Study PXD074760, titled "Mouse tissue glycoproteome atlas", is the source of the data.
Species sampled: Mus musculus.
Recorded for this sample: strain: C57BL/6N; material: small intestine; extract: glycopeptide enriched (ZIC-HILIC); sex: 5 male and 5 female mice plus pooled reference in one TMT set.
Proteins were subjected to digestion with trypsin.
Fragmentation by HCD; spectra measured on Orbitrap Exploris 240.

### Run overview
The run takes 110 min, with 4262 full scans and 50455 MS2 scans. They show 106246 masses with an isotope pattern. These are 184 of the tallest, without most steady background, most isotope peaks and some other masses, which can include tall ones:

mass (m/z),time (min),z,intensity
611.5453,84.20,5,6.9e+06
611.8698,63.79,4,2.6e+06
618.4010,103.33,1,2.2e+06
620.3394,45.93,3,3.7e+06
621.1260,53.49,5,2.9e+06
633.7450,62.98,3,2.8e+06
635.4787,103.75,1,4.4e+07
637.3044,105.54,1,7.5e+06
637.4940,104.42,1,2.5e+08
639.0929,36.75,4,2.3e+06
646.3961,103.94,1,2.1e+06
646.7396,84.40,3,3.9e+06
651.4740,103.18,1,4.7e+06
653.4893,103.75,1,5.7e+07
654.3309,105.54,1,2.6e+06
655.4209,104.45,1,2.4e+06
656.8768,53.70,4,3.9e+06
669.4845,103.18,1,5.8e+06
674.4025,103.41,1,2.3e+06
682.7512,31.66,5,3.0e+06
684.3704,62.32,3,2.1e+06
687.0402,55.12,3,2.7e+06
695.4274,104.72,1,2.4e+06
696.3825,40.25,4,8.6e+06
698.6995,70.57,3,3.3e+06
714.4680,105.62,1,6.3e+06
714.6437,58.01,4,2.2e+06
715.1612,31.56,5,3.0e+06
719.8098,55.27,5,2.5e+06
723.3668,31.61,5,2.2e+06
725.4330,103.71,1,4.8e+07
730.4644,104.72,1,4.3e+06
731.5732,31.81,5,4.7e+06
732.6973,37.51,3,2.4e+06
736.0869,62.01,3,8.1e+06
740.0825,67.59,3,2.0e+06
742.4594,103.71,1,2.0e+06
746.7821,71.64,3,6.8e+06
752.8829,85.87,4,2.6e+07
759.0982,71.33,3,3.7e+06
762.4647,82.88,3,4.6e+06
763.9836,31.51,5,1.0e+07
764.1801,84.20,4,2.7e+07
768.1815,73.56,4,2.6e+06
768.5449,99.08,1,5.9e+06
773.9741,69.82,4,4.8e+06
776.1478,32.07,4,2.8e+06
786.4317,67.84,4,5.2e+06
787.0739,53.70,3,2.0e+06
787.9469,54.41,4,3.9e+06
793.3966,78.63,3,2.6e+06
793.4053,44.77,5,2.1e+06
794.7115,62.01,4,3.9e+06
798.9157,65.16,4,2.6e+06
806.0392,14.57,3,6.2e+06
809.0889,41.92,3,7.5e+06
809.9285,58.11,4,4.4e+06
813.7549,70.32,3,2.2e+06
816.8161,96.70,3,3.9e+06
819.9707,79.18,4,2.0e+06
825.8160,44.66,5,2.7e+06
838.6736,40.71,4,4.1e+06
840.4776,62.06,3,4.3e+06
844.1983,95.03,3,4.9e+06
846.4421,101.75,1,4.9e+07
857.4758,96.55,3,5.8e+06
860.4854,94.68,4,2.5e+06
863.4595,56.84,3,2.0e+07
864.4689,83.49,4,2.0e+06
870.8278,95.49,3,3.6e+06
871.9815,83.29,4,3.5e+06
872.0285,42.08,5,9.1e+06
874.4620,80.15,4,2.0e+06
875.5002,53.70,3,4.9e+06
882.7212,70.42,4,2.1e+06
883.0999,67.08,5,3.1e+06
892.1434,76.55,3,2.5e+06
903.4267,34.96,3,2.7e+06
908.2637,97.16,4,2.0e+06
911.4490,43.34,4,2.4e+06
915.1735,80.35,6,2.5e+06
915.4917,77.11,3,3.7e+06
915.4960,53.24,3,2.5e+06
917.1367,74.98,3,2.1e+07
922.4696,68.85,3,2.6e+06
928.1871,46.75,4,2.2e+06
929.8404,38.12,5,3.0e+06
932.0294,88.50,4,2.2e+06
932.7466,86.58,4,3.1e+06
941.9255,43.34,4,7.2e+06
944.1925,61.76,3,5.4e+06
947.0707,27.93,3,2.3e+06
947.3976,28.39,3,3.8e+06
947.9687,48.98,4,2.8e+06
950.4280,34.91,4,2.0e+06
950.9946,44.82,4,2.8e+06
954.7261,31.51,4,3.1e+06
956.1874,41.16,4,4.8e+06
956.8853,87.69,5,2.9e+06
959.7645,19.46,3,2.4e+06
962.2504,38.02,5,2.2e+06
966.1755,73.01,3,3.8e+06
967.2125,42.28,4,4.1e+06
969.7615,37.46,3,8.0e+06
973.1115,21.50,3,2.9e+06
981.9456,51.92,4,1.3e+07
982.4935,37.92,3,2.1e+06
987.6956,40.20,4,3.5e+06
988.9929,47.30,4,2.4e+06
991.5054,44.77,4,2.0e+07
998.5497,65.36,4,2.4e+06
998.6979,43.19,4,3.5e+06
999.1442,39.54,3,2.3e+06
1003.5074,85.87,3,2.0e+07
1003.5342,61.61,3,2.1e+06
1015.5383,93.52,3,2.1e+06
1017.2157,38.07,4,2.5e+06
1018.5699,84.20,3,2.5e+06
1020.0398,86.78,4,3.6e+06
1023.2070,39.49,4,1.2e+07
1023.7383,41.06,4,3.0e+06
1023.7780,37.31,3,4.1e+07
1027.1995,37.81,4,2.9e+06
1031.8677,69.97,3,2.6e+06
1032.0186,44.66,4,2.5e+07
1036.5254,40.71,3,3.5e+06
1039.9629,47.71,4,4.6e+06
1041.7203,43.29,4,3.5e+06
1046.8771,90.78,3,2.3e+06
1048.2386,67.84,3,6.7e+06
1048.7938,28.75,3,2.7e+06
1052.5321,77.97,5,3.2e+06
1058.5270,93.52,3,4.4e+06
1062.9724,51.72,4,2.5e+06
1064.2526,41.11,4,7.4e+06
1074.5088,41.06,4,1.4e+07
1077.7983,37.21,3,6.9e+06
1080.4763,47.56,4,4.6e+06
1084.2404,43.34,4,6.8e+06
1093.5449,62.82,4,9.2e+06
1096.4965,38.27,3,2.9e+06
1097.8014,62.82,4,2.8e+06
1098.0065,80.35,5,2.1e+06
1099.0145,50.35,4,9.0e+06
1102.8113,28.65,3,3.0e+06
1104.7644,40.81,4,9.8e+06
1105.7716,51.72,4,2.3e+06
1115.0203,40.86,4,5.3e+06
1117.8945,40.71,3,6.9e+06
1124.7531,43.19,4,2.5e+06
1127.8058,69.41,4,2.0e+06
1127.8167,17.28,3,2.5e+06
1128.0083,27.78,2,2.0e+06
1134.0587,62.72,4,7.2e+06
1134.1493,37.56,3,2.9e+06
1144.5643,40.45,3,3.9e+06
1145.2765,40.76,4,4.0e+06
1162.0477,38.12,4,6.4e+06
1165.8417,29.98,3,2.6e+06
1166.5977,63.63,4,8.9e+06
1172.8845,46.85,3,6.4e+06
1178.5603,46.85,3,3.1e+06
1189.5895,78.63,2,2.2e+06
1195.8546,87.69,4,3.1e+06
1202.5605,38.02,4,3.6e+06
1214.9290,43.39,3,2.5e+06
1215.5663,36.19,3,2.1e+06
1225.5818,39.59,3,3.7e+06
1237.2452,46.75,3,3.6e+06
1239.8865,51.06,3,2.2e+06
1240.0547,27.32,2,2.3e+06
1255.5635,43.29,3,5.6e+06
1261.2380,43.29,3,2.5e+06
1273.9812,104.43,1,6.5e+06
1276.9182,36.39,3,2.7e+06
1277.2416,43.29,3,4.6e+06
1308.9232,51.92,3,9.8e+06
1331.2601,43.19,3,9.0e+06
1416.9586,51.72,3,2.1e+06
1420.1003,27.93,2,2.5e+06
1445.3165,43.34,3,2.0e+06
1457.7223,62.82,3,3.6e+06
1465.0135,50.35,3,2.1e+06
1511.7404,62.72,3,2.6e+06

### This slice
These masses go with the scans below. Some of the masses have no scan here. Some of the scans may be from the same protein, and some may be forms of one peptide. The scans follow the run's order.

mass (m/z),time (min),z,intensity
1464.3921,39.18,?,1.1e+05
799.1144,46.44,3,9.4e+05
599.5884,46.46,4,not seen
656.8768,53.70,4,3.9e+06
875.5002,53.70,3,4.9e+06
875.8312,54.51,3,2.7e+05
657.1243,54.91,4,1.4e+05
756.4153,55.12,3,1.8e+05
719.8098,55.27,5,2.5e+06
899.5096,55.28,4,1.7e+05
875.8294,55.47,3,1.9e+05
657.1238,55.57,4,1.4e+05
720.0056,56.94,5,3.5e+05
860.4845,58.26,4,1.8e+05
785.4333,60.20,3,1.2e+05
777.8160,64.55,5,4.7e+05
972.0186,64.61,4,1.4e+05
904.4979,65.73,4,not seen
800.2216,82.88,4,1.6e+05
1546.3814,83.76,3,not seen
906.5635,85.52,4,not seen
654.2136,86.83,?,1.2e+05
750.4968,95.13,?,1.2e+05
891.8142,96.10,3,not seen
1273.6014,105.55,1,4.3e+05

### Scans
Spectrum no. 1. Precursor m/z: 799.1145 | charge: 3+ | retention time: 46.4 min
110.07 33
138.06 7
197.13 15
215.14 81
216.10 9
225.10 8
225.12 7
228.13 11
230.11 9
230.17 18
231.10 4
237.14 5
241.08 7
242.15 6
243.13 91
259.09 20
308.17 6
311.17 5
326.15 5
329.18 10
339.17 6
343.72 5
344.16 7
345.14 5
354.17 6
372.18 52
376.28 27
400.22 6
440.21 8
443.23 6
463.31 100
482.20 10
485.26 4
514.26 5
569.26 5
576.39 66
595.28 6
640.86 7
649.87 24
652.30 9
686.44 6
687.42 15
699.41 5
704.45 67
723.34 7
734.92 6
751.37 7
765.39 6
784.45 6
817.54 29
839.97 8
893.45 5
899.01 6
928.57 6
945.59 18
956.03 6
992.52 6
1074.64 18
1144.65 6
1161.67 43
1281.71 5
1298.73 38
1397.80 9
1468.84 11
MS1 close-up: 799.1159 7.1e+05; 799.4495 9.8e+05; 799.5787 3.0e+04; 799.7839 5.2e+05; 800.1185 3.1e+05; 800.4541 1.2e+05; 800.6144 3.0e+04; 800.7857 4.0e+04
Peak labels:
y(2): 463.31
b(2): 243.13
a(2): 215.14
y(4): 704.45
y(3): 576.39
b(3): 372.18
y(8): 1161.67
y(9): 1298.73
immonium H: 110.07
y(5): 817.54
y(1): 376.28
y(9)++: 649.87
EE internal: 259.09
y(7): 1074.64
cleaved tag: 230.17
y(6): 945.59
y(4)-NH3: 687.42
LN internal: 228.13
y(11): 1468.84
LNT internal: 329.18
HSEQ internal: 482.20
y(10): 1397.80
TQ internal: 230.11
NT internal: 216.10
HS internal: 225.10
y(13)-NH3++: 839.97
NTQ internal: 344.16
y(9)-H2O++: 640.86
EE-H2O internal: 241.08
b(2)-H2O: 225.12
y(8)-NH3: 1144.65
b(3)-H2O: 354.17
AVH internal: 308.17
y(4)-H2O: 686.44
NTQV internal: 443.23
y(14)++: 899.01
y(11)++: 734.92
y(6)-NH3: 928.57
QI internal: 242.15
TQVA internal: 400.22
y(15)++: 956.03
y(12)++: 784.45
y(9)-NH3: 1281.71
VH internal: 237.14
y(4)-H2O++: 343.72
NTQ-H2O internal: 326.15
LNT-H2O internal: 311.17
y(10)++: 699.41
SEQ internal: 345.14
EE-CO internal: 231.10
b(4): 485.26
Peptide call: IEELNTQVAVHSEQIQISK(+229.16) [0.99]

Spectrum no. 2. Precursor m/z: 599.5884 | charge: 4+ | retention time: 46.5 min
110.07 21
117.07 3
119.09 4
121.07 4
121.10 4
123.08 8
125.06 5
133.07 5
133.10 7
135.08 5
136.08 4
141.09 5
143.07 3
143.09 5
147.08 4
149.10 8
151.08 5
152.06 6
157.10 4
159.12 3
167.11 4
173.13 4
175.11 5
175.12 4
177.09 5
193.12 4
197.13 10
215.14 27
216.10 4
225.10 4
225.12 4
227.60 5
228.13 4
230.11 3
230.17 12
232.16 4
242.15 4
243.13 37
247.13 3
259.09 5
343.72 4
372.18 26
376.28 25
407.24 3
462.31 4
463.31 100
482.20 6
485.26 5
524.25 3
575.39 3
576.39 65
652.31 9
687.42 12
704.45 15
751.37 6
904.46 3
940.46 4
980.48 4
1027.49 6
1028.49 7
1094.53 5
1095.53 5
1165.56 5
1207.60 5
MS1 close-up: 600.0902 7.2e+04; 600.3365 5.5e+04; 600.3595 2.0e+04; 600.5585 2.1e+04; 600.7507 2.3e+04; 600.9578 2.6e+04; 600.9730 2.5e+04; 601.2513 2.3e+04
The same neutral mass as scan 1, at another charge and at about the same time. Shared peaks include scan 1's b(2), b(3), b(4), y(1), y(2), y(3) and y(4).
Peak labels:
y(2): 463.31
y(3): 576.39
b(2): 243.13
a(2): 215.14
b(3): 372.18
y(1): 376.28
immonium H: 110.07
y(4): 704.45
y(4)-NH3: 687.42
cleaved tag: 230.17
HSEQ internal: 482.20
EE internal: 259.09
b(4): 485.26
y(4)-H2O++: 343.72
b(2)-H2O: 225.12
y(2)++: 232.16
NT internal: 216.10
HS internal: 225.10
LN internal: 228.13
QI internal: 242.15
TQ internal: 230.11
VAVH internal: 407.24
Peptide call: IEELNTQVAVHSEQIQISK(+229.16) [0.90]

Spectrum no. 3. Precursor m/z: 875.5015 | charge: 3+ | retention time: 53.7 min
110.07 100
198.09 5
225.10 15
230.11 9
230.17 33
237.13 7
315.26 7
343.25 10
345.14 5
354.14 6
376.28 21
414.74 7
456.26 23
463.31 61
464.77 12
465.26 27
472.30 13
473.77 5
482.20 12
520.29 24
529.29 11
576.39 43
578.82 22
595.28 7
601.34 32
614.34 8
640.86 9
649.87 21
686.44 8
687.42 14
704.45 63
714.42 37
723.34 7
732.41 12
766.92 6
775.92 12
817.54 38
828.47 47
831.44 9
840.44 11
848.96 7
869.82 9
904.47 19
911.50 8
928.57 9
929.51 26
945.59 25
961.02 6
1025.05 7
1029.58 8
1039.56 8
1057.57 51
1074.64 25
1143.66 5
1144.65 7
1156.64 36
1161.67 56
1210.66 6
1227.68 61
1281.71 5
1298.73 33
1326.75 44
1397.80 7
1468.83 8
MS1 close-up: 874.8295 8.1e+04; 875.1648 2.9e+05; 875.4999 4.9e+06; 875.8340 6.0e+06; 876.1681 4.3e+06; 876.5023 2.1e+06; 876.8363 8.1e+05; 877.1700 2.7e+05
Relative to scan 2, this peptide measures about 229.16 Da heavier. Recurring here: scan 2's y(1), y(2), y(3) and y(4). Shifted by that mass: that scan's b(2) to 472.30, b(3) to 601.34, b(4) to 714.42.
Peak labels:
immonium H: 110.07
y(4): 704.45
y(2): 463.31
b(9): 1227.68
y(8): 1161.67
b(7): 1057.57
b(5): 828.47
b(10): 1326.75
y(3): 576.39
y(5): 817.54
b(4): 714.42
b(8): 1156.64
y(9): 1298.73
cleaved tag: 230.17
b(3): 601.34
b(6): 929.51
y(7): 1074.64
y(6): 945.59
y(1): 376.28
y(9)++: 649.87
b(14)++: 904.47
HS internal: 225.10
y(4)-NH3: 687.42
b(2): 472.30
b(12)++: 775.92
b(11)++: 732.41
HSEQ internal: 482.20
b(13)++: 840.44
b(1): 343.25
TQ internal: 230.11
b(13)-H2O++: 831.44
y(9)-H2O++: 640.86
y(6)-NH3: 928.57
precursor-NH3+++: 869.82
y(4)-H2O: 686.44
b(7)-H2O: 1039.56
a(7): 1029.58
y(11): 1468.83
b(6)-H2O: 911.50
a(1): 315.26
VH internal: 237.13
y(10): 1397.80
b(16)++: 1025.05
y(8)-NH3: 1144.65
b(12)-H2O++: 766.92
b(9)-NH3: 1210.66
b(15)++: 961.02
HSE internal: 354.14
SEQ internal: 345.14
y(8)-H2O: 1143.66
y(9)-NH3: 1281.71
Peptide call: (+229.16)-IEELNTQVAVHSEQIQISK(+229.16) [0.99]

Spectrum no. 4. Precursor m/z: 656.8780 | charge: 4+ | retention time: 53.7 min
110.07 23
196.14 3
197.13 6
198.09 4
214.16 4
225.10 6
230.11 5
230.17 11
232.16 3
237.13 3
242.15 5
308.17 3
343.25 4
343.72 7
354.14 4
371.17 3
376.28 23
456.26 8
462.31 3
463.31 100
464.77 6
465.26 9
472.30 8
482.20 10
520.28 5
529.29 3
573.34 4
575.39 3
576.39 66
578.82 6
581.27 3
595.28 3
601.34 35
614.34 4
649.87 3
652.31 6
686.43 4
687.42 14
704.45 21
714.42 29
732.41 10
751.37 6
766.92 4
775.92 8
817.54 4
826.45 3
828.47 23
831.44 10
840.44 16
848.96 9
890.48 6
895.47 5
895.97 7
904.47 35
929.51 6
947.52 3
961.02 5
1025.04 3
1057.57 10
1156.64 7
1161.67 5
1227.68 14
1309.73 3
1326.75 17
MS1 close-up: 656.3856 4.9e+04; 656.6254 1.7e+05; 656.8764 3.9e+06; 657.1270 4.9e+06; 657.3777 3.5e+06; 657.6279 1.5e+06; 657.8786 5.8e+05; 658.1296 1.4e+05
The same neutral mass as scan 3, at another charge and at about the same time. Shared peaks include that scan's b(16)++, y(1), y(2), y(3), y(4), y(5), y(8) and y(9)++.
Peak labels:
y(2): 463.31
y(3): 576.39
b(14)++: 904.47
b(3): 601.34
b(4): 714.42
b(5): 828.47
y(1): 376.28
immonium H: 110.07
y(4): 704.45
b(10): 1326.75
b(13)++: 840.44
b(9): 1227.68
y(4)-NH3: 687.42
cleaved tag: 230.17
b(13)-H2O++: 831.44
b(7): 1057.57
b(11)++: 732.41
HSEQ internal: 482.20
b(12)++: 775.92
b(2): 472.30
b(8): 1156.64
b(14)-NH3++: 895.97
y(4)-H2O++: 343.72
b(6): 929.51
HS internal: 225.10
QI internal: 242.15
b(15)++: 961.02
b(14)-H2O++: 895.47
TQ internal: 230.11
y(8): 1161.67
y(4)-H2O: 686.43
a(3): 573.34
y(5): 817.54
b(1): 343.25
QI-CO internal: 214.16
b(12)-H2O++: 766.92
HSE internal: 354.14
VH internal: 237.13
y(15)-NH3++: 947.52
b(16)++: 1025.04
y(9)++: 649.87
b(10)-NH3: 1309.73
AVH internal: 308.17
y(2)++: 232.16
Peptide call: (+229.16)-IEELNTQVAVHSEQIQISK(+229.16) [0.99]

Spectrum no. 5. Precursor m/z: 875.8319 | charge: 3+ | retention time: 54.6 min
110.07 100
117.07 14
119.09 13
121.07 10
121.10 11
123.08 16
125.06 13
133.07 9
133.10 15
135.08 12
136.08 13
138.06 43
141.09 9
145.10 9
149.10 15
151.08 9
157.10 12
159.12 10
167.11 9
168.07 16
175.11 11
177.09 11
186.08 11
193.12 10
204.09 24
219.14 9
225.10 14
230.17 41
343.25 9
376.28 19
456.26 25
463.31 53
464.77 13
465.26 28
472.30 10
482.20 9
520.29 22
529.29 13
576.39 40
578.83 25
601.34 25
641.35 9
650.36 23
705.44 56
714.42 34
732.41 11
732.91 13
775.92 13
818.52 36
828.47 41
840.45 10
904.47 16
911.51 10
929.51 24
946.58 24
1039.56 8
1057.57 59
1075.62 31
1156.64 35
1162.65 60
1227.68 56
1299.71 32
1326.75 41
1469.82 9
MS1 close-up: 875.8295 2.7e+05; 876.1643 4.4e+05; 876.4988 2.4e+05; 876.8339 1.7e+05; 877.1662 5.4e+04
Relative to scan 4, the neutral mass is about 0.99 Da heavier. Shared peaks include scan 4's b(10), b(11)++, b(12)++, b(13)++, b(14)++, y(1), y(2) and y(3). Moved by the same mass, divided by the ion's charge: scan 4's y(4) to 705.44, y(5) to 818.52, y(8) to 1162.65, y(9)++ to 650.36.
Peak labels:
immonium H: 110.07
y(8): 1162.65
b(7): 1057.57
y(4): 705.44
b(9): 1227.68
y(2): 463.31
b(5): 828.47
b(10): 1326.75
cleaved tag: 230.17
y(3): 576.39
y(5): 818.52
b(8): 1156.64
b(4): 714.42
y(9): 1299.71
y(7): 1075.62
b(3): 601.34
b(6): 929.51
y(6): 946.58
y(9)++: 650.36
y(1): 376.28
b(14)++: 904.47
HS internal: 225.10
b(12)++: 775.92
b(11)++ 13C: 732.91
b(11)++: 732.41
b(13)++: 840.45
b(2): 472.30
b(6)-H2O: 911.51
b(1): 343.25
y(9)-H2O++: 641.35
y(11): 1469.82
HSEQ internal: 482.20
b(7)-H2O: 1039.56
Peptide call: (+229.16)-IEELNTQVAVHSEQIQ(+0.98)ISK(+229.16) [0.99]

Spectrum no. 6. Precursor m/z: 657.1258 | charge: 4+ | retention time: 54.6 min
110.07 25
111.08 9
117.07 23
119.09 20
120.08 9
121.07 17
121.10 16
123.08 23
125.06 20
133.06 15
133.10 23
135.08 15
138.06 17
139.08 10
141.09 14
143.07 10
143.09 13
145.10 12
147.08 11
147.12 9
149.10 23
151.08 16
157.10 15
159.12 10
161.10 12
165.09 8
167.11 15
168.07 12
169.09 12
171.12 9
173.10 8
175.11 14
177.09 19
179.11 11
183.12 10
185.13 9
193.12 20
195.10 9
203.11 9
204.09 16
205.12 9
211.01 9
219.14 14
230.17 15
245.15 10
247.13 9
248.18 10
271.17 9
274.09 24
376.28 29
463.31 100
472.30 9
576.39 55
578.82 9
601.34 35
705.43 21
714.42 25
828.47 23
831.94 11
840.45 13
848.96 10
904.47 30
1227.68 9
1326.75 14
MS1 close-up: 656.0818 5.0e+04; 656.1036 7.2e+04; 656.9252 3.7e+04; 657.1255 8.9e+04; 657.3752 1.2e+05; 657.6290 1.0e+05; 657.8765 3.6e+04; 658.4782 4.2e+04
Same neutral mass as scan 5, at another charge and at about the same time. Recurring here: scan 5's b(9), b(10), b(13)++, b(14)++, y(1), y(2), y(3) and y(4).
Peak labels:
y(2): 463.31
y(3): 576.39
b(3): 601.34
b(14)++: 904.47
y(1): 376.28
b(4): 714.42
immonium H: 110.07
b(5): 828.47
y(4): 705.43
cleaved tag: 230.17
b(10): 1326.75
b(13)++: 840.45
b(13)-NH3++: 831.94
b(9): 1227.68
b(2): 472.30
Peptide call: (+229.16)-IEELNTQVAVHSEQIQ(+0.98)ISK(+229.16) [0.65]; or (+229.16)-IEELNTQVAVHSEQIQISK(+229.16) with an M+1 precursor [0.35]

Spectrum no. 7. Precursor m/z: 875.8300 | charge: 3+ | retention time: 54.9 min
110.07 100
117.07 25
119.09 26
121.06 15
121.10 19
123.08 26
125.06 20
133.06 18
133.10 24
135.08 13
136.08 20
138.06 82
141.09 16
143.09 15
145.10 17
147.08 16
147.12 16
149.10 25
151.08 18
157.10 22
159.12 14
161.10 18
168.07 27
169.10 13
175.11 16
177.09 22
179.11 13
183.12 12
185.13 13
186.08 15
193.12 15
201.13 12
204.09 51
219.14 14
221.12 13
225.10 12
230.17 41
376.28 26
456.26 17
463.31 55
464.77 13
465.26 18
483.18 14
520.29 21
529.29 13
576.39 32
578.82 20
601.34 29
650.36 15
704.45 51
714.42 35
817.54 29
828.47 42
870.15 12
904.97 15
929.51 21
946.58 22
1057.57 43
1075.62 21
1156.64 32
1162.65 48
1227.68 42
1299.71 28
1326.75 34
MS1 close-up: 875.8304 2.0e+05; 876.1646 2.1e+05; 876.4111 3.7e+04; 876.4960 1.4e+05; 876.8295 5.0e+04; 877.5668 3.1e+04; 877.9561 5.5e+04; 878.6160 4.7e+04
Same precursor as scan 5 and at about the same time. A modification may sit on another residue here, which would move the fragments between the two sites. The peaks in common include that scan's y(1), y(2), y(3), y(6), y(7), y(8), y(9) and y(9)++.
Peak labels:
immonium H: 110.07
y(2): 463.31
y(4): 704.45
y(8): 1162.65
b(7): 1057.57
b(5): 828.47
b(9): 1227.68
cleaved tag: 230.17
b(4): 714.42
b(10): 1326.75
y(3): 576.39
b(8): 1156.64
b(3): 601.34
y(5): 817.54
y(9): 1299.71
y(1): 376.28
y(6): 946.58
b(6): 929.51
y(7): 1075.62
y(9)++: 650.36
b(14)++: 904.97
HSEQ(+0.98) internal: 483.18
HS internal: 225.10
precursor-NH3+++: 870.15
Peptide call: (+229.16)-IEELNTQVAVHSEQ(+0.98)IQISK(+229.16) [0.99]

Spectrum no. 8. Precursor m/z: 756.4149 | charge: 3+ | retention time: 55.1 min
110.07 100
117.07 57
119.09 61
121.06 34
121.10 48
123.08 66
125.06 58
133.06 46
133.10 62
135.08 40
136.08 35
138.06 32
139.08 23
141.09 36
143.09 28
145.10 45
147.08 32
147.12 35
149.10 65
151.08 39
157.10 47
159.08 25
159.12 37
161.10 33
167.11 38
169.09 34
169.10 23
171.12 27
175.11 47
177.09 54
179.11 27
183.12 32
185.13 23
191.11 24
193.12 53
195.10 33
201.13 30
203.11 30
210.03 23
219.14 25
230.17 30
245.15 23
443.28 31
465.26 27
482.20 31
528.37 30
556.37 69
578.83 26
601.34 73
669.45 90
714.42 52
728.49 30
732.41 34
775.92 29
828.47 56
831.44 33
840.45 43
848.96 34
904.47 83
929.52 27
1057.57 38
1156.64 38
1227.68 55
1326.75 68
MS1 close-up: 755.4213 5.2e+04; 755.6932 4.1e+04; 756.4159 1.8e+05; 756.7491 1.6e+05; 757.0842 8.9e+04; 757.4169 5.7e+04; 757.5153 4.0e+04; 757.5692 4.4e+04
Compared with scan 3, this peptide measures about 357.26 Da lighter. The peaks in common include scan 3's b(7), b(8), b(9), b(10), b(11)++, b(12)++, b(13)++ and b(14)++. Shifted by that mass: scan 3's y(3) to 219.14 (y(2) here).
Peak labels:
immonium H: 110.07
b(14)++: 904.47
b(3): 601.34
b(10): 1326.75
b(5): 828.47
b(9): 1227.68
b(4): 714.42
b(13)++: 840.45
b(7): 1057.57
b(8): 1156.64
b(11)++: 732.41
b(13)-H2O++: 831.44
HSEQ internal: 482.20
cleaved tag: 230.17
b(12)++: 775.92
b(6): 929.52
y(2): 219.14
Peptide call: (+229.16)-IEELNTQVAVHSEQIQIS [0.99]

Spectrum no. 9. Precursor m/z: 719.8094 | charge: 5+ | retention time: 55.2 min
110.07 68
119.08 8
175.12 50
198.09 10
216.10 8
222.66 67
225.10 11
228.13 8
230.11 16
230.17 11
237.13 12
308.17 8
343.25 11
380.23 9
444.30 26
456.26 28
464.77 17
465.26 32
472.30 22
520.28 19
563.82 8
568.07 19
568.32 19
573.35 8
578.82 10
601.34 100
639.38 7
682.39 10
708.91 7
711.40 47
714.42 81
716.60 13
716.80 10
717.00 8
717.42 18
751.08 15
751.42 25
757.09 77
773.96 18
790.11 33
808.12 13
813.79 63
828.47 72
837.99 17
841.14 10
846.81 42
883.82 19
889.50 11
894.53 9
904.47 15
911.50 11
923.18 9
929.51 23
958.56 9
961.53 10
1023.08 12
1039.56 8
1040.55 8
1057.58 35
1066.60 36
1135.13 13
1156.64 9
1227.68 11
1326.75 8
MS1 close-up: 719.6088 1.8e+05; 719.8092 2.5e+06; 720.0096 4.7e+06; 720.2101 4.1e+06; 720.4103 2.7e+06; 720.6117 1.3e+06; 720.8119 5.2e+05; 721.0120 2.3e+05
Compared with scan 4, this peptide measures about 970.53 Da heavier. Shared peaks include scan 4's b(4), b(5), b(6), b(7), b(8), b(9), b(10) and b(14)++. Moved by the same mass, divided by the ion's charge: scan 4's y(2)++ to 717.42 (y(10)++ here), y(9)++ to 1135.13 (y(17)++ here).
Peak labels:
b(3): 601.34
b(4): 714.42
y(17)+++: 757.09
b(5): 828.47
immonium H: 110.07
y(3)++: 222.66
y(19)+++: 813.79
y(1): 175.12
y(16)+++: 711.40
y(20)+++: 846.81
y(16)++: 1066.60
b(7): 1057.58
y(18)+++: 790.11
y(3): 444.30
b(6): 929.51
b(2): 472.30
y(10)++: 717.42
y(11)++: 773.96
y(12)++: 837.99
TQ internal: 230.11
b(14)++: 904.47
y(17)++: 1135.13
y(15)++: 1023.08
VH internal: 237.13
b(6)-H2O: 911.50
b(9): 1227.68
y(21)+++: 889.50
HS internal: 225.10
cleaved tag: 230.17
b(1): 343.25
NT-H2O internal: 198.09
y(15)+++: 682.39
y(22)+++: 923.18
y(6)++: 380.23
y(14)++: 958.56
y(13)++: 894.53
b(8): 1156.64
a(3): 573.35
AVH internal: 308.17
NT internal: 216.10
b(10): 1326.75
LN internal: 228.13
b(7)-NH3: 1040.55
b(7)-H2O: 1039.56
y(14)+++: 639.38
y(10)-NH3++: 708.91
Peptide call: (+229.16)-IEELNTQVAVHSEQIQISK(+229.16)TEVTDLRR [0.99]

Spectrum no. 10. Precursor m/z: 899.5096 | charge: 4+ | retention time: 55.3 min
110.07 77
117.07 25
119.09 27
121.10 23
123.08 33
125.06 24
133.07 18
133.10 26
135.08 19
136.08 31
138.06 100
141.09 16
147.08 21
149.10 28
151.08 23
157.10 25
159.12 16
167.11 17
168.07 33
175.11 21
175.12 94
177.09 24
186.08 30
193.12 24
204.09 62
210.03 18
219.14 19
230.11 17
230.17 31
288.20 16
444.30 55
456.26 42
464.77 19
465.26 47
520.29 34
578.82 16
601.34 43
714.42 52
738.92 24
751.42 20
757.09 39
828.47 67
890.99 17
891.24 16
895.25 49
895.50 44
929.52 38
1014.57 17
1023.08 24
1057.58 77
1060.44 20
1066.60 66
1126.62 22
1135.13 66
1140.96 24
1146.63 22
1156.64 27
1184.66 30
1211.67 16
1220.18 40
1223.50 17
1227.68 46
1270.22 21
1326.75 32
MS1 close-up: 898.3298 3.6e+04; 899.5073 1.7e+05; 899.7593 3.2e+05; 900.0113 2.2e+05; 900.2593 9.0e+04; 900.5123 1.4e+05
The same neutral mass as scan 9, in a different charge state and at about the same time. Shared peaks include that scan's b(9), b(10), y(1), y(3), y(15)++, y(16)++, y(17)++ and y(17)+++.
Peak labels:
y(1): 175.12
immonium H: 110.07
b(7): 1057.58
b(5): 828.47
y(16)++: 1066.60
y(17)++: 1135.13
y(3): 444.30
b(4): 714.42
precursor-NH3++++: 895.25
b(9): 1227.68
precursor-NH3++++ 13C: 895.50
b(3): 601.34
y(19)++: 1220.18
y(17)+++: 757.09
b(6): 929.52
b(10): 1326.75
cleaved tag: 230.17
y(18)++: 1184.66
b(8): 1156.64
b(26)+++: 1140.96
y(15)++: 1023.08
y(17)-NH3++: 1126.62
y(15)-NH3++: 1014.57
TQ internal: 230.11
y(19)-NH3++: 1211.67
Peptide call: (+229.16)-IEELNTQVAVHSEQIQISK(+229.16)TEVTDLRR [0.90]

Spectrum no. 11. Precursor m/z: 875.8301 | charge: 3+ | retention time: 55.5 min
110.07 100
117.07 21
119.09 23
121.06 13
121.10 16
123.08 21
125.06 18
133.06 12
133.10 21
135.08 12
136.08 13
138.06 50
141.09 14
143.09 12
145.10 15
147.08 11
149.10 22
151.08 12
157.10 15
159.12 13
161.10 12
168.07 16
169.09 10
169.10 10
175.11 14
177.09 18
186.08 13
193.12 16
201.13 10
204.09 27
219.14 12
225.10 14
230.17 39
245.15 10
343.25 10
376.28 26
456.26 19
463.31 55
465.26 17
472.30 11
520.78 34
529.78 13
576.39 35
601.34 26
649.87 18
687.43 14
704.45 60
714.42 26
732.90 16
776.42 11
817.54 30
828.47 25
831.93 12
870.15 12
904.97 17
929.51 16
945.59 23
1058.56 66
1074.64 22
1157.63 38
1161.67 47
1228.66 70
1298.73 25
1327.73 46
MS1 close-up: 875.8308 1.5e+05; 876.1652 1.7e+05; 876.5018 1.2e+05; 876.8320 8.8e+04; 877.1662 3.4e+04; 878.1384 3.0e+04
Same precursor as scan 7. A modification may sit on another residue here, which would move the fragments between the two sites. The peaks in common include scan 7's b(5), b(6), b(14)++, y(1), y(2), y(3), y(4) and y(5).
Peak labels:
immonium H: 110.07
b(9): 1228.66
b(7): 1058.56
y(4): 704.45
y(2): 463.31
y(8): 1161.67
b(10): 1327.73
cleaved tag: 230.17
b(8): 1157.63
y(3): 576.39
y(5): 817.54
y(1): 376.28
b(4): 714.42
b(3): 601.34
y(9): 1298.73
b(5): 828.47
y(6): 945.59
y(7): 1074.64
y(9)++: 649.87
b(14)++: 904.97
b(6): 929.51
b(11)++: 732.90
HS internal: 225.10
y(4)-NH3: 687.43
precursor-NH3+++: 870.15
b(13)-H2O++: 831.93
b(2): 472.30
b(12)++: 776.42
b(1): 343.25
Peptide call: (+229.16)-IEELNTQ(+0.98)VAVHSEQIQISK(+229.16) [0.99]

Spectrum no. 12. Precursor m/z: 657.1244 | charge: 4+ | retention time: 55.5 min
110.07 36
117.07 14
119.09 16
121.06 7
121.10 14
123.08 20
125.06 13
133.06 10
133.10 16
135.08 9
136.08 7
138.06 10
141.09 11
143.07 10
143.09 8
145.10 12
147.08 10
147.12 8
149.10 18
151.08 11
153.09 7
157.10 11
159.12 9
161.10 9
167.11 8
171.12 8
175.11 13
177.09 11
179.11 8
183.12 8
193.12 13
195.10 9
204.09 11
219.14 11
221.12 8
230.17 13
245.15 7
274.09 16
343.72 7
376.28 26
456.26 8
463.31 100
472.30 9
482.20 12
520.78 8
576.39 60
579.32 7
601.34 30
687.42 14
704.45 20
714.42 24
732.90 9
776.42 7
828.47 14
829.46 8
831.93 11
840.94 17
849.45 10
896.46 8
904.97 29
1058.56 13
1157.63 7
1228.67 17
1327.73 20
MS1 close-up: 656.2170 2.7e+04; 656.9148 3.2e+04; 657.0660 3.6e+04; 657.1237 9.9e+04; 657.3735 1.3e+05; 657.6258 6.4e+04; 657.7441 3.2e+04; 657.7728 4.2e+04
The same neutral mass as scan 11, at another charge and at about the same time. Shared peaks include scan 11's b(10), b(11)++, b(12)++, b(14)++, y(1), y(2), y(3) and y(4).
Peak labels:
y(2): 463.31
y(3): 576.39
immonium H: 110.07
b(3): 601.34
b(14)++: 904.97
y(1): 376.28
b(4): 714.42
b(10): 1327.73
y(4): 704.45
b(9): 1228.67
b(13)++: 840.94
b(5): 828.47
y(4)-NH3: 687.42
cleaved tag: 230.17
b(7): 1058.56
HSEQ internal: 482.20
b(13)-H2O++: 831.93
b(11)++: 732.90
b(2): 472.30
b(14)-NH3++: 896.46
b(8): 1157.63
b(12)++: 776.42
y(4)-H2O++: 343.72
Peptide call: (+229.16)-IEELNTQ(+0.98)VAVHSEQIQISK(+229.16) [0.85]; or (+229.16)-IEELN(+0.98)TQVAVHSEQIQISK(+229.16) [0.10]

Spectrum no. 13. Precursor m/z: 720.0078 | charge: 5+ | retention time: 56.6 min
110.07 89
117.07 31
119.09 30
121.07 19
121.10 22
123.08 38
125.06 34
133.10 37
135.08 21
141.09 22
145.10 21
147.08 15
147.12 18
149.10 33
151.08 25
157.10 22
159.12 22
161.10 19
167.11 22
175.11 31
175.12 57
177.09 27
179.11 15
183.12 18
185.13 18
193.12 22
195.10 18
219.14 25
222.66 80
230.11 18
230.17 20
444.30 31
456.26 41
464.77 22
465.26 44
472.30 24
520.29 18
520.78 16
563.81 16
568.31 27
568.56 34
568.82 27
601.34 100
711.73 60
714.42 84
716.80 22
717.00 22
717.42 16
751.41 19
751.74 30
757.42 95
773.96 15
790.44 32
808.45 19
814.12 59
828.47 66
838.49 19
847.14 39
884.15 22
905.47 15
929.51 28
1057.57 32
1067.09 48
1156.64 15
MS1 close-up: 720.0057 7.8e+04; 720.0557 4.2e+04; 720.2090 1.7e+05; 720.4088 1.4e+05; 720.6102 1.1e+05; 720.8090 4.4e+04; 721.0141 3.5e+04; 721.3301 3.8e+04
Peak labels:
b(3): 601.34
y(17)+++: 757.42
immonium H: 110.07
b(4): 714.42
y(3)++: 222.66
b(5): 828.47
y(16)+++: 711.73
y(19)+++: 814.12
y(1): 175.12
y(16)++: 1067.09
y(20)+++: 847.14
y(18)+++: 790.44
b(7): 1057.57
y(3): 444.30
b(6): 929.51
b(2): 472.30
cleaved tag: 230.17
TQ internal: 230.11
y(10)++: 717.42
y(11)++: 773.96
b(8): 1156.64
Peptide call: (+229.16)-IEELNTQVAVHSEQIQ(+0.98)ISK(+229.16)TEVTDLRR [0.40]; or (+229.16)-IEELNTQVAVHSEQIQISK(+229.16)TEVTDLRR with an M+1 precursor [0.35]; or (+229.16)-IEELNTQVAVHSEQ(+0.98)IQISK(+229.16)TEVTDLRR [0.20]

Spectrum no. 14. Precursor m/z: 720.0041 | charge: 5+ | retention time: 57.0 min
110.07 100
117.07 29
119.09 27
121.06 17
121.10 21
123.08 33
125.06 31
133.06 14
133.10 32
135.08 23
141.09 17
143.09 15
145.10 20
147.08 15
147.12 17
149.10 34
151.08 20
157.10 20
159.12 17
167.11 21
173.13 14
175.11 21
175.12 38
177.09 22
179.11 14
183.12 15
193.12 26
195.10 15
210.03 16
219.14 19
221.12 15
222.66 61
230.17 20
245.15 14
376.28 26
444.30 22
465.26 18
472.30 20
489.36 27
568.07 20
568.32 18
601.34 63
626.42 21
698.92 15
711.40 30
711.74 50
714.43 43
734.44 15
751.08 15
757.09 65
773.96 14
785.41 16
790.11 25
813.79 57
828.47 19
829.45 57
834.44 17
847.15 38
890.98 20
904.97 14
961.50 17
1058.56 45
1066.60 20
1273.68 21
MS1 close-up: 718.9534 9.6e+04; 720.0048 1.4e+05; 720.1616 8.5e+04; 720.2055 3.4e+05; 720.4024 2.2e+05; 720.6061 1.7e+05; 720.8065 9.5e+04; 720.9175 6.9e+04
Compared with scan 9, the neutral mass is about 0.97 Da heavier. The peaks in common include scan 9's y(3), y(3)++, y(11)++, y(16)++, y(16)+++, y(17)+++, y(18)+++ and y(19)+++. Shifted by that mass, divided by the ion's charge: scan 9's b(7) to 1058.56, b(14)++ to 904.97.
Peak labels:
immonium H: 110.07
y(17)+++: 757.09
b(3): 601.34
y(3)++: 222.66
y(19)+++: 813.79
y(16)+++ 13C: 711.74
b(7): 1058.56
b(4): 714.43
y(1): 175.12
y(16)+++: 711.40
y(18)+++: 790.11
y(3): 444.30
b(2): 472.30
y(16)++: 1066.60
cleaved tag: 230.17
b(5): 828.47
b(15)++: 961.50
b(14)++: 904.97
y(11)++: 773.96
Peptide call: (+229.16)-IEELNTQ(+0.98)VAVHSEQIQISK(+229.16)TEVTDLRR [0.65]; or (+229.16)-IEELN(+0.98)TQVAVHSEQIQISK(+229.16)TEVTDLRR [0.25]

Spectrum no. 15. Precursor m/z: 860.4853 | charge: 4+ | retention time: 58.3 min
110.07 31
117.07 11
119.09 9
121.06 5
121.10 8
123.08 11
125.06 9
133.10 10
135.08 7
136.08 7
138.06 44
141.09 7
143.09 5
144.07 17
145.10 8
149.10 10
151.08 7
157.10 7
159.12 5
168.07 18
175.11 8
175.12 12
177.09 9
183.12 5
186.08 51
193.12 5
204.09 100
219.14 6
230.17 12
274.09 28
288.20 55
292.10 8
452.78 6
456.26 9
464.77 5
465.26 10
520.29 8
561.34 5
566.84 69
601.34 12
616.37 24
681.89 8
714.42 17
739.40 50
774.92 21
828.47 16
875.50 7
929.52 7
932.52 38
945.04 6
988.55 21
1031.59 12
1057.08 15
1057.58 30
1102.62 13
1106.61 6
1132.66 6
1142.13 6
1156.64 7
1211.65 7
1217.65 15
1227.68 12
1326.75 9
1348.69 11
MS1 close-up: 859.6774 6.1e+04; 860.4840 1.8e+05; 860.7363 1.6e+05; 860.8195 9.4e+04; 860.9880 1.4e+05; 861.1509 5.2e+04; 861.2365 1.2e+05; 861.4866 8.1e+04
Compared with scan 10, the neutral mass is about 156.10 Da lighter. Recurring here: scan 10's b(4), b(5), b(6), b(7), b(8), b(9), b(10) and y(1). Moved by the same mass, divided by the ion's charge: scan 10's y(3) to 288.20 (y(2) here), y(15)++ to 945.04 (y(14)++ here), y(16)++ to 988.55 (y(15)++ here), y(17)++ to 1057.08 (y(16)++ here), y(18)++ to 1106.61 (y(17)++ here).
Peak labels:
y(2): 288.20
immonium H: 110.07
b(7): 1057.58
y(15)++: 988.55
y(25)++++: 774.92
b(4): 714.42
b(5): 828.47
y(16)++: 1057.08
cleaved tag: 230.17
b(9): 1227.68
b(3): 601.34
y(1): 175.12
b(10): 1326.75
b(6): 929.52
b(8): 1156.64
y(18)++: 1142.13
y(17)++: 1106.61
y(14)++: 945.04
Peptide call: (+229.16)-IEELNTQVAVHSEQIQISK(+229.16)TEVTDLR [0.90]
Likely interfering peptide: (+229.16)-K(+229.16)TESIDVMDAVGSNIVVSTR (3+), giving y(5) 561.34, y(8) 875.50, y(9) 932.52, y(10) 1031.59, y(11) 1102.62, b(6) 1132.66, y(12) 1217.65, y(13) 1348.69

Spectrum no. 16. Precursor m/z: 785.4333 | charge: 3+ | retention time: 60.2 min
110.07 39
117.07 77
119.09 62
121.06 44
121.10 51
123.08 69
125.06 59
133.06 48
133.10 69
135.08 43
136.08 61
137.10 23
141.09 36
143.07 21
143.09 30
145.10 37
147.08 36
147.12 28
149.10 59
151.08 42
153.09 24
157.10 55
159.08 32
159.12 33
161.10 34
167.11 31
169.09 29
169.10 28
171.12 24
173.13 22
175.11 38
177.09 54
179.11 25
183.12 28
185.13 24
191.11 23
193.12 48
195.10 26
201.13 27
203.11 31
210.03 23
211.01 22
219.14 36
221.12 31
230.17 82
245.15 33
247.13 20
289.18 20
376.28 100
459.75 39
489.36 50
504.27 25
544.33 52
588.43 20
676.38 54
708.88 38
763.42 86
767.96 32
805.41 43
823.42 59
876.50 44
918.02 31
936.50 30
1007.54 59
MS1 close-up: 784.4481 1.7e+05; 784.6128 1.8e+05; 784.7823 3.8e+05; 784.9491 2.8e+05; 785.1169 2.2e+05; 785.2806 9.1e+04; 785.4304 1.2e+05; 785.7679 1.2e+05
Peak labels:
y(1): 376.28
y(5): 763.42
cleaved tag: 230.17
b(7): 823.42
b(9): 1007.54
y(4): 676.38
y(6): 876.50
b(7)-H2O: 805.41
b(8): 936.50
Peptide call: (+229.16)-GGSFSGTLAVSDGLLSGNEK(+229.16) [0.90]

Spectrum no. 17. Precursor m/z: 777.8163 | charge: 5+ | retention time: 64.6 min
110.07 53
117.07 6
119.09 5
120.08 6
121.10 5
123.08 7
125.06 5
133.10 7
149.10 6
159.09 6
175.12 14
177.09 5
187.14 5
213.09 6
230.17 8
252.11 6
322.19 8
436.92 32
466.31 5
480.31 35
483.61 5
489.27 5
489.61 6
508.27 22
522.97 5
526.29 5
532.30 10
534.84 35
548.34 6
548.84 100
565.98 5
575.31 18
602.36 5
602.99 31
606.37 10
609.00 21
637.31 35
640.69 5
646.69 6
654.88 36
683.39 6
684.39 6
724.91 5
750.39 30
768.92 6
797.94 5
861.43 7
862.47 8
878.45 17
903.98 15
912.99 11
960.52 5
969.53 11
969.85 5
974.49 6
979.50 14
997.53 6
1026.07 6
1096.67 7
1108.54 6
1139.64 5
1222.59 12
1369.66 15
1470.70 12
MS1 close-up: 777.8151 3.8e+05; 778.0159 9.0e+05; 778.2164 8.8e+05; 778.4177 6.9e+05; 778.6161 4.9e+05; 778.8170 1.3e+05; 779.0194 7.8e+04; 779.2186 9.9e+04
Peak labels:
b(5)++: 548.84
immonium H: 110.07
b(7)++: 654.88
y(4): 637.31
b(4)++: 480.31
b(7)+++: 436.92
y(5): 750.39
y(3): 508.27
b(12)+++: 609.00
b(11)+++: 575.31
y(6): 878.45
y(10): 1369.66
b(12)-H2O++: 903.98
y(7): 979.50
y(1): 175.12
y(9): 1222.59
y(11): 1470.70
b(12)++: 912.99
b(13)++: 969.53
b(10)+++: 532.30
b(11)++: 862.47
cleaved tag: 230.17
y(2): 322.19
b(5): 1096.67
y(6)-NH3: 861.43
b(9)+++: 489.61
immonium F: 120.08
b(14)++: 1026.07
immonium W: 159.09
y(8): 1108.54
PN(+0.98) internal: 213.09
y(15)++: 974.49
b(13)+++: 646.69
NH internal: 252.11
b(14)+++: 684.39
b(8)++: 683.39
b(9)-H2O++: 724.91
b(2): 489.27
b(13)-H2O++: 960.52
b(10)++: 797.94
b(3): 602.36
b(16)++: 1139.64
Peptide call: (+229.16)-C(+57.02)VIK(+229.16)HPN(+0.98)GTQETILLNHTFNETQIEWFR [0.98]

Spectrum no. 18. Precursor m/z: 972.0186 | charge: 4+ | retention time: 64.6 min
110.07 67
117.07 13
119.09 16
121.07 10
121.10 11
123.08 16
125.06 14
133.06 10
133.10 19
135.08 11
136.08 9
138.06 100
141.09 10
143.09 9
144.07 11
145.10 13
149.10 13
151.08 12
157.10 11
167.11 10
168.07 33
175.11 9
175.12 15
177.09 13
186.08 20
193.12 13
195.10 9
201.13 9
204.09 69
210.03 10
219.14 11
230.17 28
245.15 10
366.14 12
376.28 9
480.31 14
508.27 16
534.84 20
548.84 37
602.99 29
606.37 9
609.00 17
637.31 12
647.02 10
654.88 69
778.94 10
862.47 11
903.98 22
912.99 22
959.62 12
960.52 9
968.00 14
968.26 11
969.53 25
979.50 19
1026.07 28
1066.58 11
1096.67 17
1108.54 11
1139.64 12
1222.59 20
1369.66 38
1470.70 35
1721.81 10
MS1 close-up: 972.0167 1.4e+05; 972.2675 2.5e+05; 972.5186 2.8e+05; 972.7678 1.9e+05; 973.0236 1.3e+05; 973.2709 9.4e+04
Same neutral mass as scan 17, at another charge and at about the same time. The peaks in common include that scan's y(1), y(3), y(4), y(7), y(8), y(9), y(10) and y(11).
Peak labels:
b(7)++: 654.88
immonium H: 110.07
y(10): 1369.66
b(5)++: 548.84
y(11): 1470.70
b(14)++: 1026.07
cleaved tag: 230.17
b(13)++: 969.53
b(12)++: 912.99
b(12)-H2O++: 903.98
y(9): 1222.59
y(7): 979.50
b(5): 1096.67
b(12)+++: 609.00
y(3): 508.27
y(1): 175.12
b(4)++: 480.31
y(4): 637.31
b(4): 959.62
b(16)++: 1139.64
y(8): 1108.54
b(11)++: 862.47
y(13): 1721.81
b(13)-H2O++: 960.52
Peptide call: (+229.16)-C(+57.02)VIK(+229.16)HPN(+0.98)GTQETILLNHTFNETQIEWFR [0.98]

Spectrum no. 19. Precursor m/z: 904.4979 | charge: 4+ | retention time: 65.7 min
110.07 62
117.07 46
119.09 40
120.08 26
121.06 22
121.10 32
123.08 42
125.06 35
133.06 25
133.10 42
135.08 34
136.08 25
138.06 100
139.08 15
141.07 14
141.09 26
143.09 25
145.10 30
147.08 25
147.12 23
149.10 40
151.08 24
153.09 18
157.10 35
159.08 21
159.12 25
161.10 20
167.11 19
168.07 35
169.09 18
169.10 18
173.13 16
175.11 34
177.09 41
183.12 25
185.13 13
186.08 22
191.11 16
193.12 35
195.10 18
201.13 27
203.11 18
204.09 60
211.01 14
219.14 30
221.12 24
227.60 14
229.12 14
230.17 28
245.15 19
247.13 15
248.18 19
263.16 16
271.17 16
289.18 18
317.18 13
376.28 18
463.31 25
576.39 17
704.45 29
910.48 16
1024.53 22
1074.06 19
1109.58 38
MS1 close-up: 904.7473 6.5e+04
Against scan 4, the neutral mass is about 990.48 Da heavier. Shared peaks include that scan's y(1), y(2), y(3) and y(4).
Peak labels:
immonium H: 110.07
b(18)++: 1109.58
y(4): 704.45
cleaved tag: 230.17
y(2): 463.31
immonium Y: 136.08
b(16)++: 1024.53
b(17)++: 1074.06
y(1): 376.28
y(3): 576.39
Peptide call: (+229.16)-DAEATYLARIEELNTQVAVHSEQIQISK(+229.16) [0.90]

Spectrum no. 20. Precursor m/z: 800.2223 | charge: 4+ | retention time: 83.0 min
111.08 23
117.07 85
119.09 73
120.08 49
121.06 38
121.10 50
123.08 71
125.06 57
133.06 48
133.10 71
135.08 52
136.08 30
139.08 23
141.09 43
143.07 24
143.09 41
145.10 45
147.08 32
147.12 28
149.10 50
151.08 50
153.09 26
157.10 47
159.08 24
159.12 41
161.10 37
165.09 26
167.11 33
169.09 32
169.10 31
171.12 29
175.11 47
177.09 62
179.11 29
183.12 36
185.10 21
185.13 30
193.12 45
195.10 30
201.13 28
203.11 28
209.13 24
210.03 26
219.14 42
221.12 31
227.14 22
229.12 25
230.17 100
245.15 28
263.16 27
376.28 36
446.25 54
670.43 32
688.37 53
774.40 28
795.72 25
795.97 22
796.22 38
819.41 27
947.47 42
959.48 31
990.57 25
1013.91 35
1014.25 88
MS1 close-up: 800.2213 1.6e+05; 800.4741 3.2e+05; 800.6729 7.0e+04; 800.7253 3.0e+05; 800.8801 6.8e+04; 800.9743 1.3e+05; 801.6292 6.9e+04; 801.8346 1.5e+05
Peak labels:
cleaved tag: 230.17
b(2): 446.25
b(4): 688.37
b(6): 947.47
precursor-NH3++++ 13C: 796.22
y(1): 376.28
y(11)+++: 670.43
immonium Y: 136.08
b(5): 819.41
precursor-H2O++++: 795.72
precursor-NH3++++: 795.97
Peptide call: (+229.16)-TDLEMQIESLK(+229.16)EELAYLK(+229.16)K(+229.16) [0.90]

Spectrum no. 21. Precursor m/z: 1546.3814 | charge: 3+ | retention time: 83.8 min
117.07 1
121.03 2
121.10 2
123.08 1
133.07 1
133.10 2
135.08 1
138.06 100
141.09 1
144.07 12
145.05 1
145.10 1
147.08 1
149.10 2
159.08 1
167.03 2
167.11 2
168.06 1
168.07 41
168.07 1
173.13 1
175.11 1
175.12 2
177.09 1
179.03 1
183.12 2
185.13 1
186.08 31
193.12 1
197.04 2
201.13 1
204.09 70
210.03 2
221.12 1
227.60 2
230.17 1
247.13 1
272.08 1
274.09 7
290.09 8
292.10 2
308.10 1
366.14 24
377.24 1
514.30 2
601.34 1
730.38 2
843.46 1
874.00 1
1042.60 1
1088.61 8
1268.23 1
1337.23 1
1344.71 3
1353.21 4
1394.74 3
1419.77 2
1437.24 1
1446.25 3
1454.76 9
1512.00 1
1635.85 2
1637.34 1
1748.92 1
Peak labels:
HexNAc fragment oxonium: 138.06
HexNAc oxonium: 204.09
HexNAc-2H2O oxonium: 168.07
HexNAc-H2O oxonium: 186.08
HexHexNAc oxonium: 366.14
HexNAc fragment oxonium: 144.07
Y1++: 1454.76
y(9): 1088.61
Y0++: 1353.21
y(1): 175.12
b(4): 730.38
y(12): 1419.77
y(14): 1635.85
b(2): 514.30
b(5): 843.46
cleaved tag: 230.17
b(3): 601.34
b(1): 377.24
Y3++: 1637.34
y(15): 1748.92
Peptide call: (+229.16)-FHSELNISESMIPAVIEQYLR with an N-glycan of about 1931 Da, composition not settled, taking the precursor as the M+1 isotope peak [0.90]

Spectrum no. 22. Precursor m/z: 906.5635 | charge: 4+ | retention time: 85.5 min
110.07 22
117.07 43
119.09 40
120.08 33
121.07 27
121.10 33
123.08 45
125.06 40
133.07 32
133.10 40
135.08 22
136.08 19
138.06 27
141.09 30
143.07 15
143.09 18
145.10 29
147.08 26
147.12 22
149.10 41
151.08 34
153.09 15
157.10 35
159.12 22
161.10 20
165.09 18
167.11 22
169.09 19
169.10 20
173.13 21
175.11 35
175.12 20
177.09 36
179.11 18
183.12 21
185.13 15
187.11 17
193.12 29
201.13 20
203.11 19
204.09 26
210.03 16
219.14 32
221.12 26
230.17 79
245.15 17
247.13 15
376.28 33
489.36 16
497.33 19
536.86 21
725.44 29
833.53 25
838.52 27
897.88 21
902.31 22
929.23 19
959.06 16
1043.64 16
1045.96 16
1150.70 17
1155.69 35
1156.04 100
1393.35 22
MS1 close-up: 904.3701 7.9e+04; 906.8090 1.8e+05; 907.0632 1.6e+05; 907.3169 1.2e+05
Peak labels:
cleaved tag: 230.17
y(1): 376.28
b(5): 725.44
b(6): 838.52
y(6): 833.53
y(19)++: 1393.35
precursor-NH3++++: 902.31
b(18)+++: 897.88
y(19)+++: 929.23
b(3): 497.33
y(2): 489.36
Peptide call: (+229.16)-PGIVELPTLEELK(+229.16)VEEVK(+229.16)VSSAVLK(+229.16) [0.90]

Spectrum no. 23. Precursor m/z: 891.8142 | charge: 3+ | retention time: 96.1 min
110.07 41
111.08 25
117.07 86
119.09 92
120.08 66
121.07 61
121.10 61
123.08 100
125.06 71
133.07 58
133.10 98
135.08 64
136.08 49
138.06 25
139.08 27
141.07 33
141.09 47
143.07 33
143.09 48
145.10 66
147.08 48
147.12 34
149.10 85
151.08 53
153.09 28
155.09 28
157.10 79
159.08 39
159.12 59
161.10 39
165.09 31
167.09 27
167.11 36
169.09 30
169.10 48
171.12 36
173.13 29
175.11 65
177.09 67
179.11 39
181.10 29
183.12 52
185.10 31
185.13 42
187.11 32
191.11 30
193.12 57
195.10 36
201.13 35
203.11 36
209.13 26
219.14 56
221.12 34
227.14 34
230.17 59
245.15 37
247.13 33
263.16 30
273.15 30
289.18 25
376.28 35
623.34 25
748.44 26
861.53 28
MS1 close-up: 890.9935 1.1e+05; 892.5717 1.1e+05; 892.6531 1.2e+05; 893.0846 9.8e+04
Peak labels:
immonium F: 120.08
cleaved tag: 230.17
immonium Y: 136.08
y(1): 376.28
b(5): 861.53
b(4): 748.44
y(3): 623.34
Peptide call: (+229.16)-IIEYIGEEEATLVDFVC(+57.02)SK(+229.16) [0.60]

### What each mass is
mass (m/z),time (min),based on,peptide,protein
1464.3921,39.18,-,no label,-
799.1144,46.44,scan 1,IEELNTQVAVHSEQIQISK(+229.16),Krt19 (or a close relative)
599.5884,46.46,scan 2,IEELNTQVAVHSEQIQISK(+229.16),Krt19 (or a close relative)
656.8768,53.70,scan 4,(+229.16)-IEELNTQVAVHSEQIQISK(+229.16),Krt19 (or a close relative)
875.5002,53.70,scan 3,(+229.16)-IEELNTQVAVHSEQIQISK(+229.16),Krt19 (or a close relative)
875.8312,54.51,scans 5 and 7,(+229.16)-IEELNTQVAVHSEQIQ(+0.98)ISK(+229.16),Krt19 (or a close relative)
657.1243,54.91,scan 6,(+229.16)-IEELNTQVAVHSEQIQ(+0.98)ISK(+229.16) (uncertain),Krt19 (or a close relative)
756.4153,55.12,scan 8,(+229.16)-IEELNTQVAVHSEQIQIS,Krt19 (or a close relative)
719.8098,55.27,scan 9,(+229.16)-IEELNTQVAVHSEQIQISK(+229.16)TEVTDLRR,Krt19 (or a close relative)
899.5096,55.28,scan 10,(+229.16)-IEELNTQVAVHSEQIQISK(+229.16)TEVTDLRR,Krt19 (or a close relative)
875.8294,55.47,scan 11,(+229.16)-IEELNTQ(+0.98)VAVHSEQIQISK(+229.16),Krt19 (or a close relative)
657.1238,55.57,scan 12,(+229.16)-IEELNTQ(+0.98)VAVHSEQIQISK(+229.16) (site uncertain),Krt19 (or a close relative)
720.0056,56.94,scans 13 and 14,(+229.16)-IEELNTQ(+0.98)VAVHSEQIQISK(+229.16)TEVTDLRR (site uncertain),Krt19 (or a close relative)
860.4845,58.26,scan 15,(+229.16)-IEELNTQVAVHSEQIQISK(+229.16)TEVTDLR,Krt19 (or a close relative)
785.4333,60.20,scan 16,(+229.16)-GGSFSGTLAVSDGLLSGNEK(+229.16),Krt19 (or a close relative)
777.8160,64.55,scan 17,(+229.16)-C(+57.02)VIK(+229.16)HPN(+0.98)GTQETILLNHTFNETQIEWFR,Aco2
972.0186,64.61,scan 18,(+229.16)-C(+57.02)VIK(+229.16)HPN(+0.98)GTQETILLNHTFNETQIEWFR,Aco2
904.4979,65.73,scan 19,(+229.16)-DAEATYLARIEELNTQVAVHSEQIQISK(+229.16),Krt19 (or a close relative)
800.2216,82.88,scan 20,(+229.16)-TDLEMQIESLK(+229.16)EELAYLK(+229.16)K(+229.16),Krt19 (or a close relative)
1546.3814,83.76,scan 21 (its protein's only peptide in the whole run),"(+229.16)-FHSELNISESMIPAVIEQYLR with an N-glycan of about 1931 Da, composition not settled, taking the precursor as the M+1 isotope peak",Ces1c (rests on one peptide)
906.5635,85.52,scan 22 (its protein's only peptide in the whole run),(+229.16)-PGIVELPTLEELK(+229.16)VEEVK(+229.16)VSSAVLK(+229.16),Ndufa8 (rests on one peptide)
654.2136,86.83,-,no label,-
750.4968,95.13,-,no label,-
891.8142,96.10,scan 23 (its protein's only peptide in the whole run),(+229.16)-IIEYIGEEEATLVDFVC(+57.02)SK(+229.16) (uncertain),"Rbm25, if the peptide is right (rests on one peptide)"
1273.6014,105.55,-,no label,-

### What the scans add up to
- Scans 1, 2, 3, 4, 5, 6, 7, 8, 9, 10, 11, 12, 13, 14, 15, 16, 19 and 20: 7 peptides of Keratin, type I cytoskeletal 19 (Krt19, P19001). These scans cover residues 65-84, 201-219 and 269-304 of its 403 residues.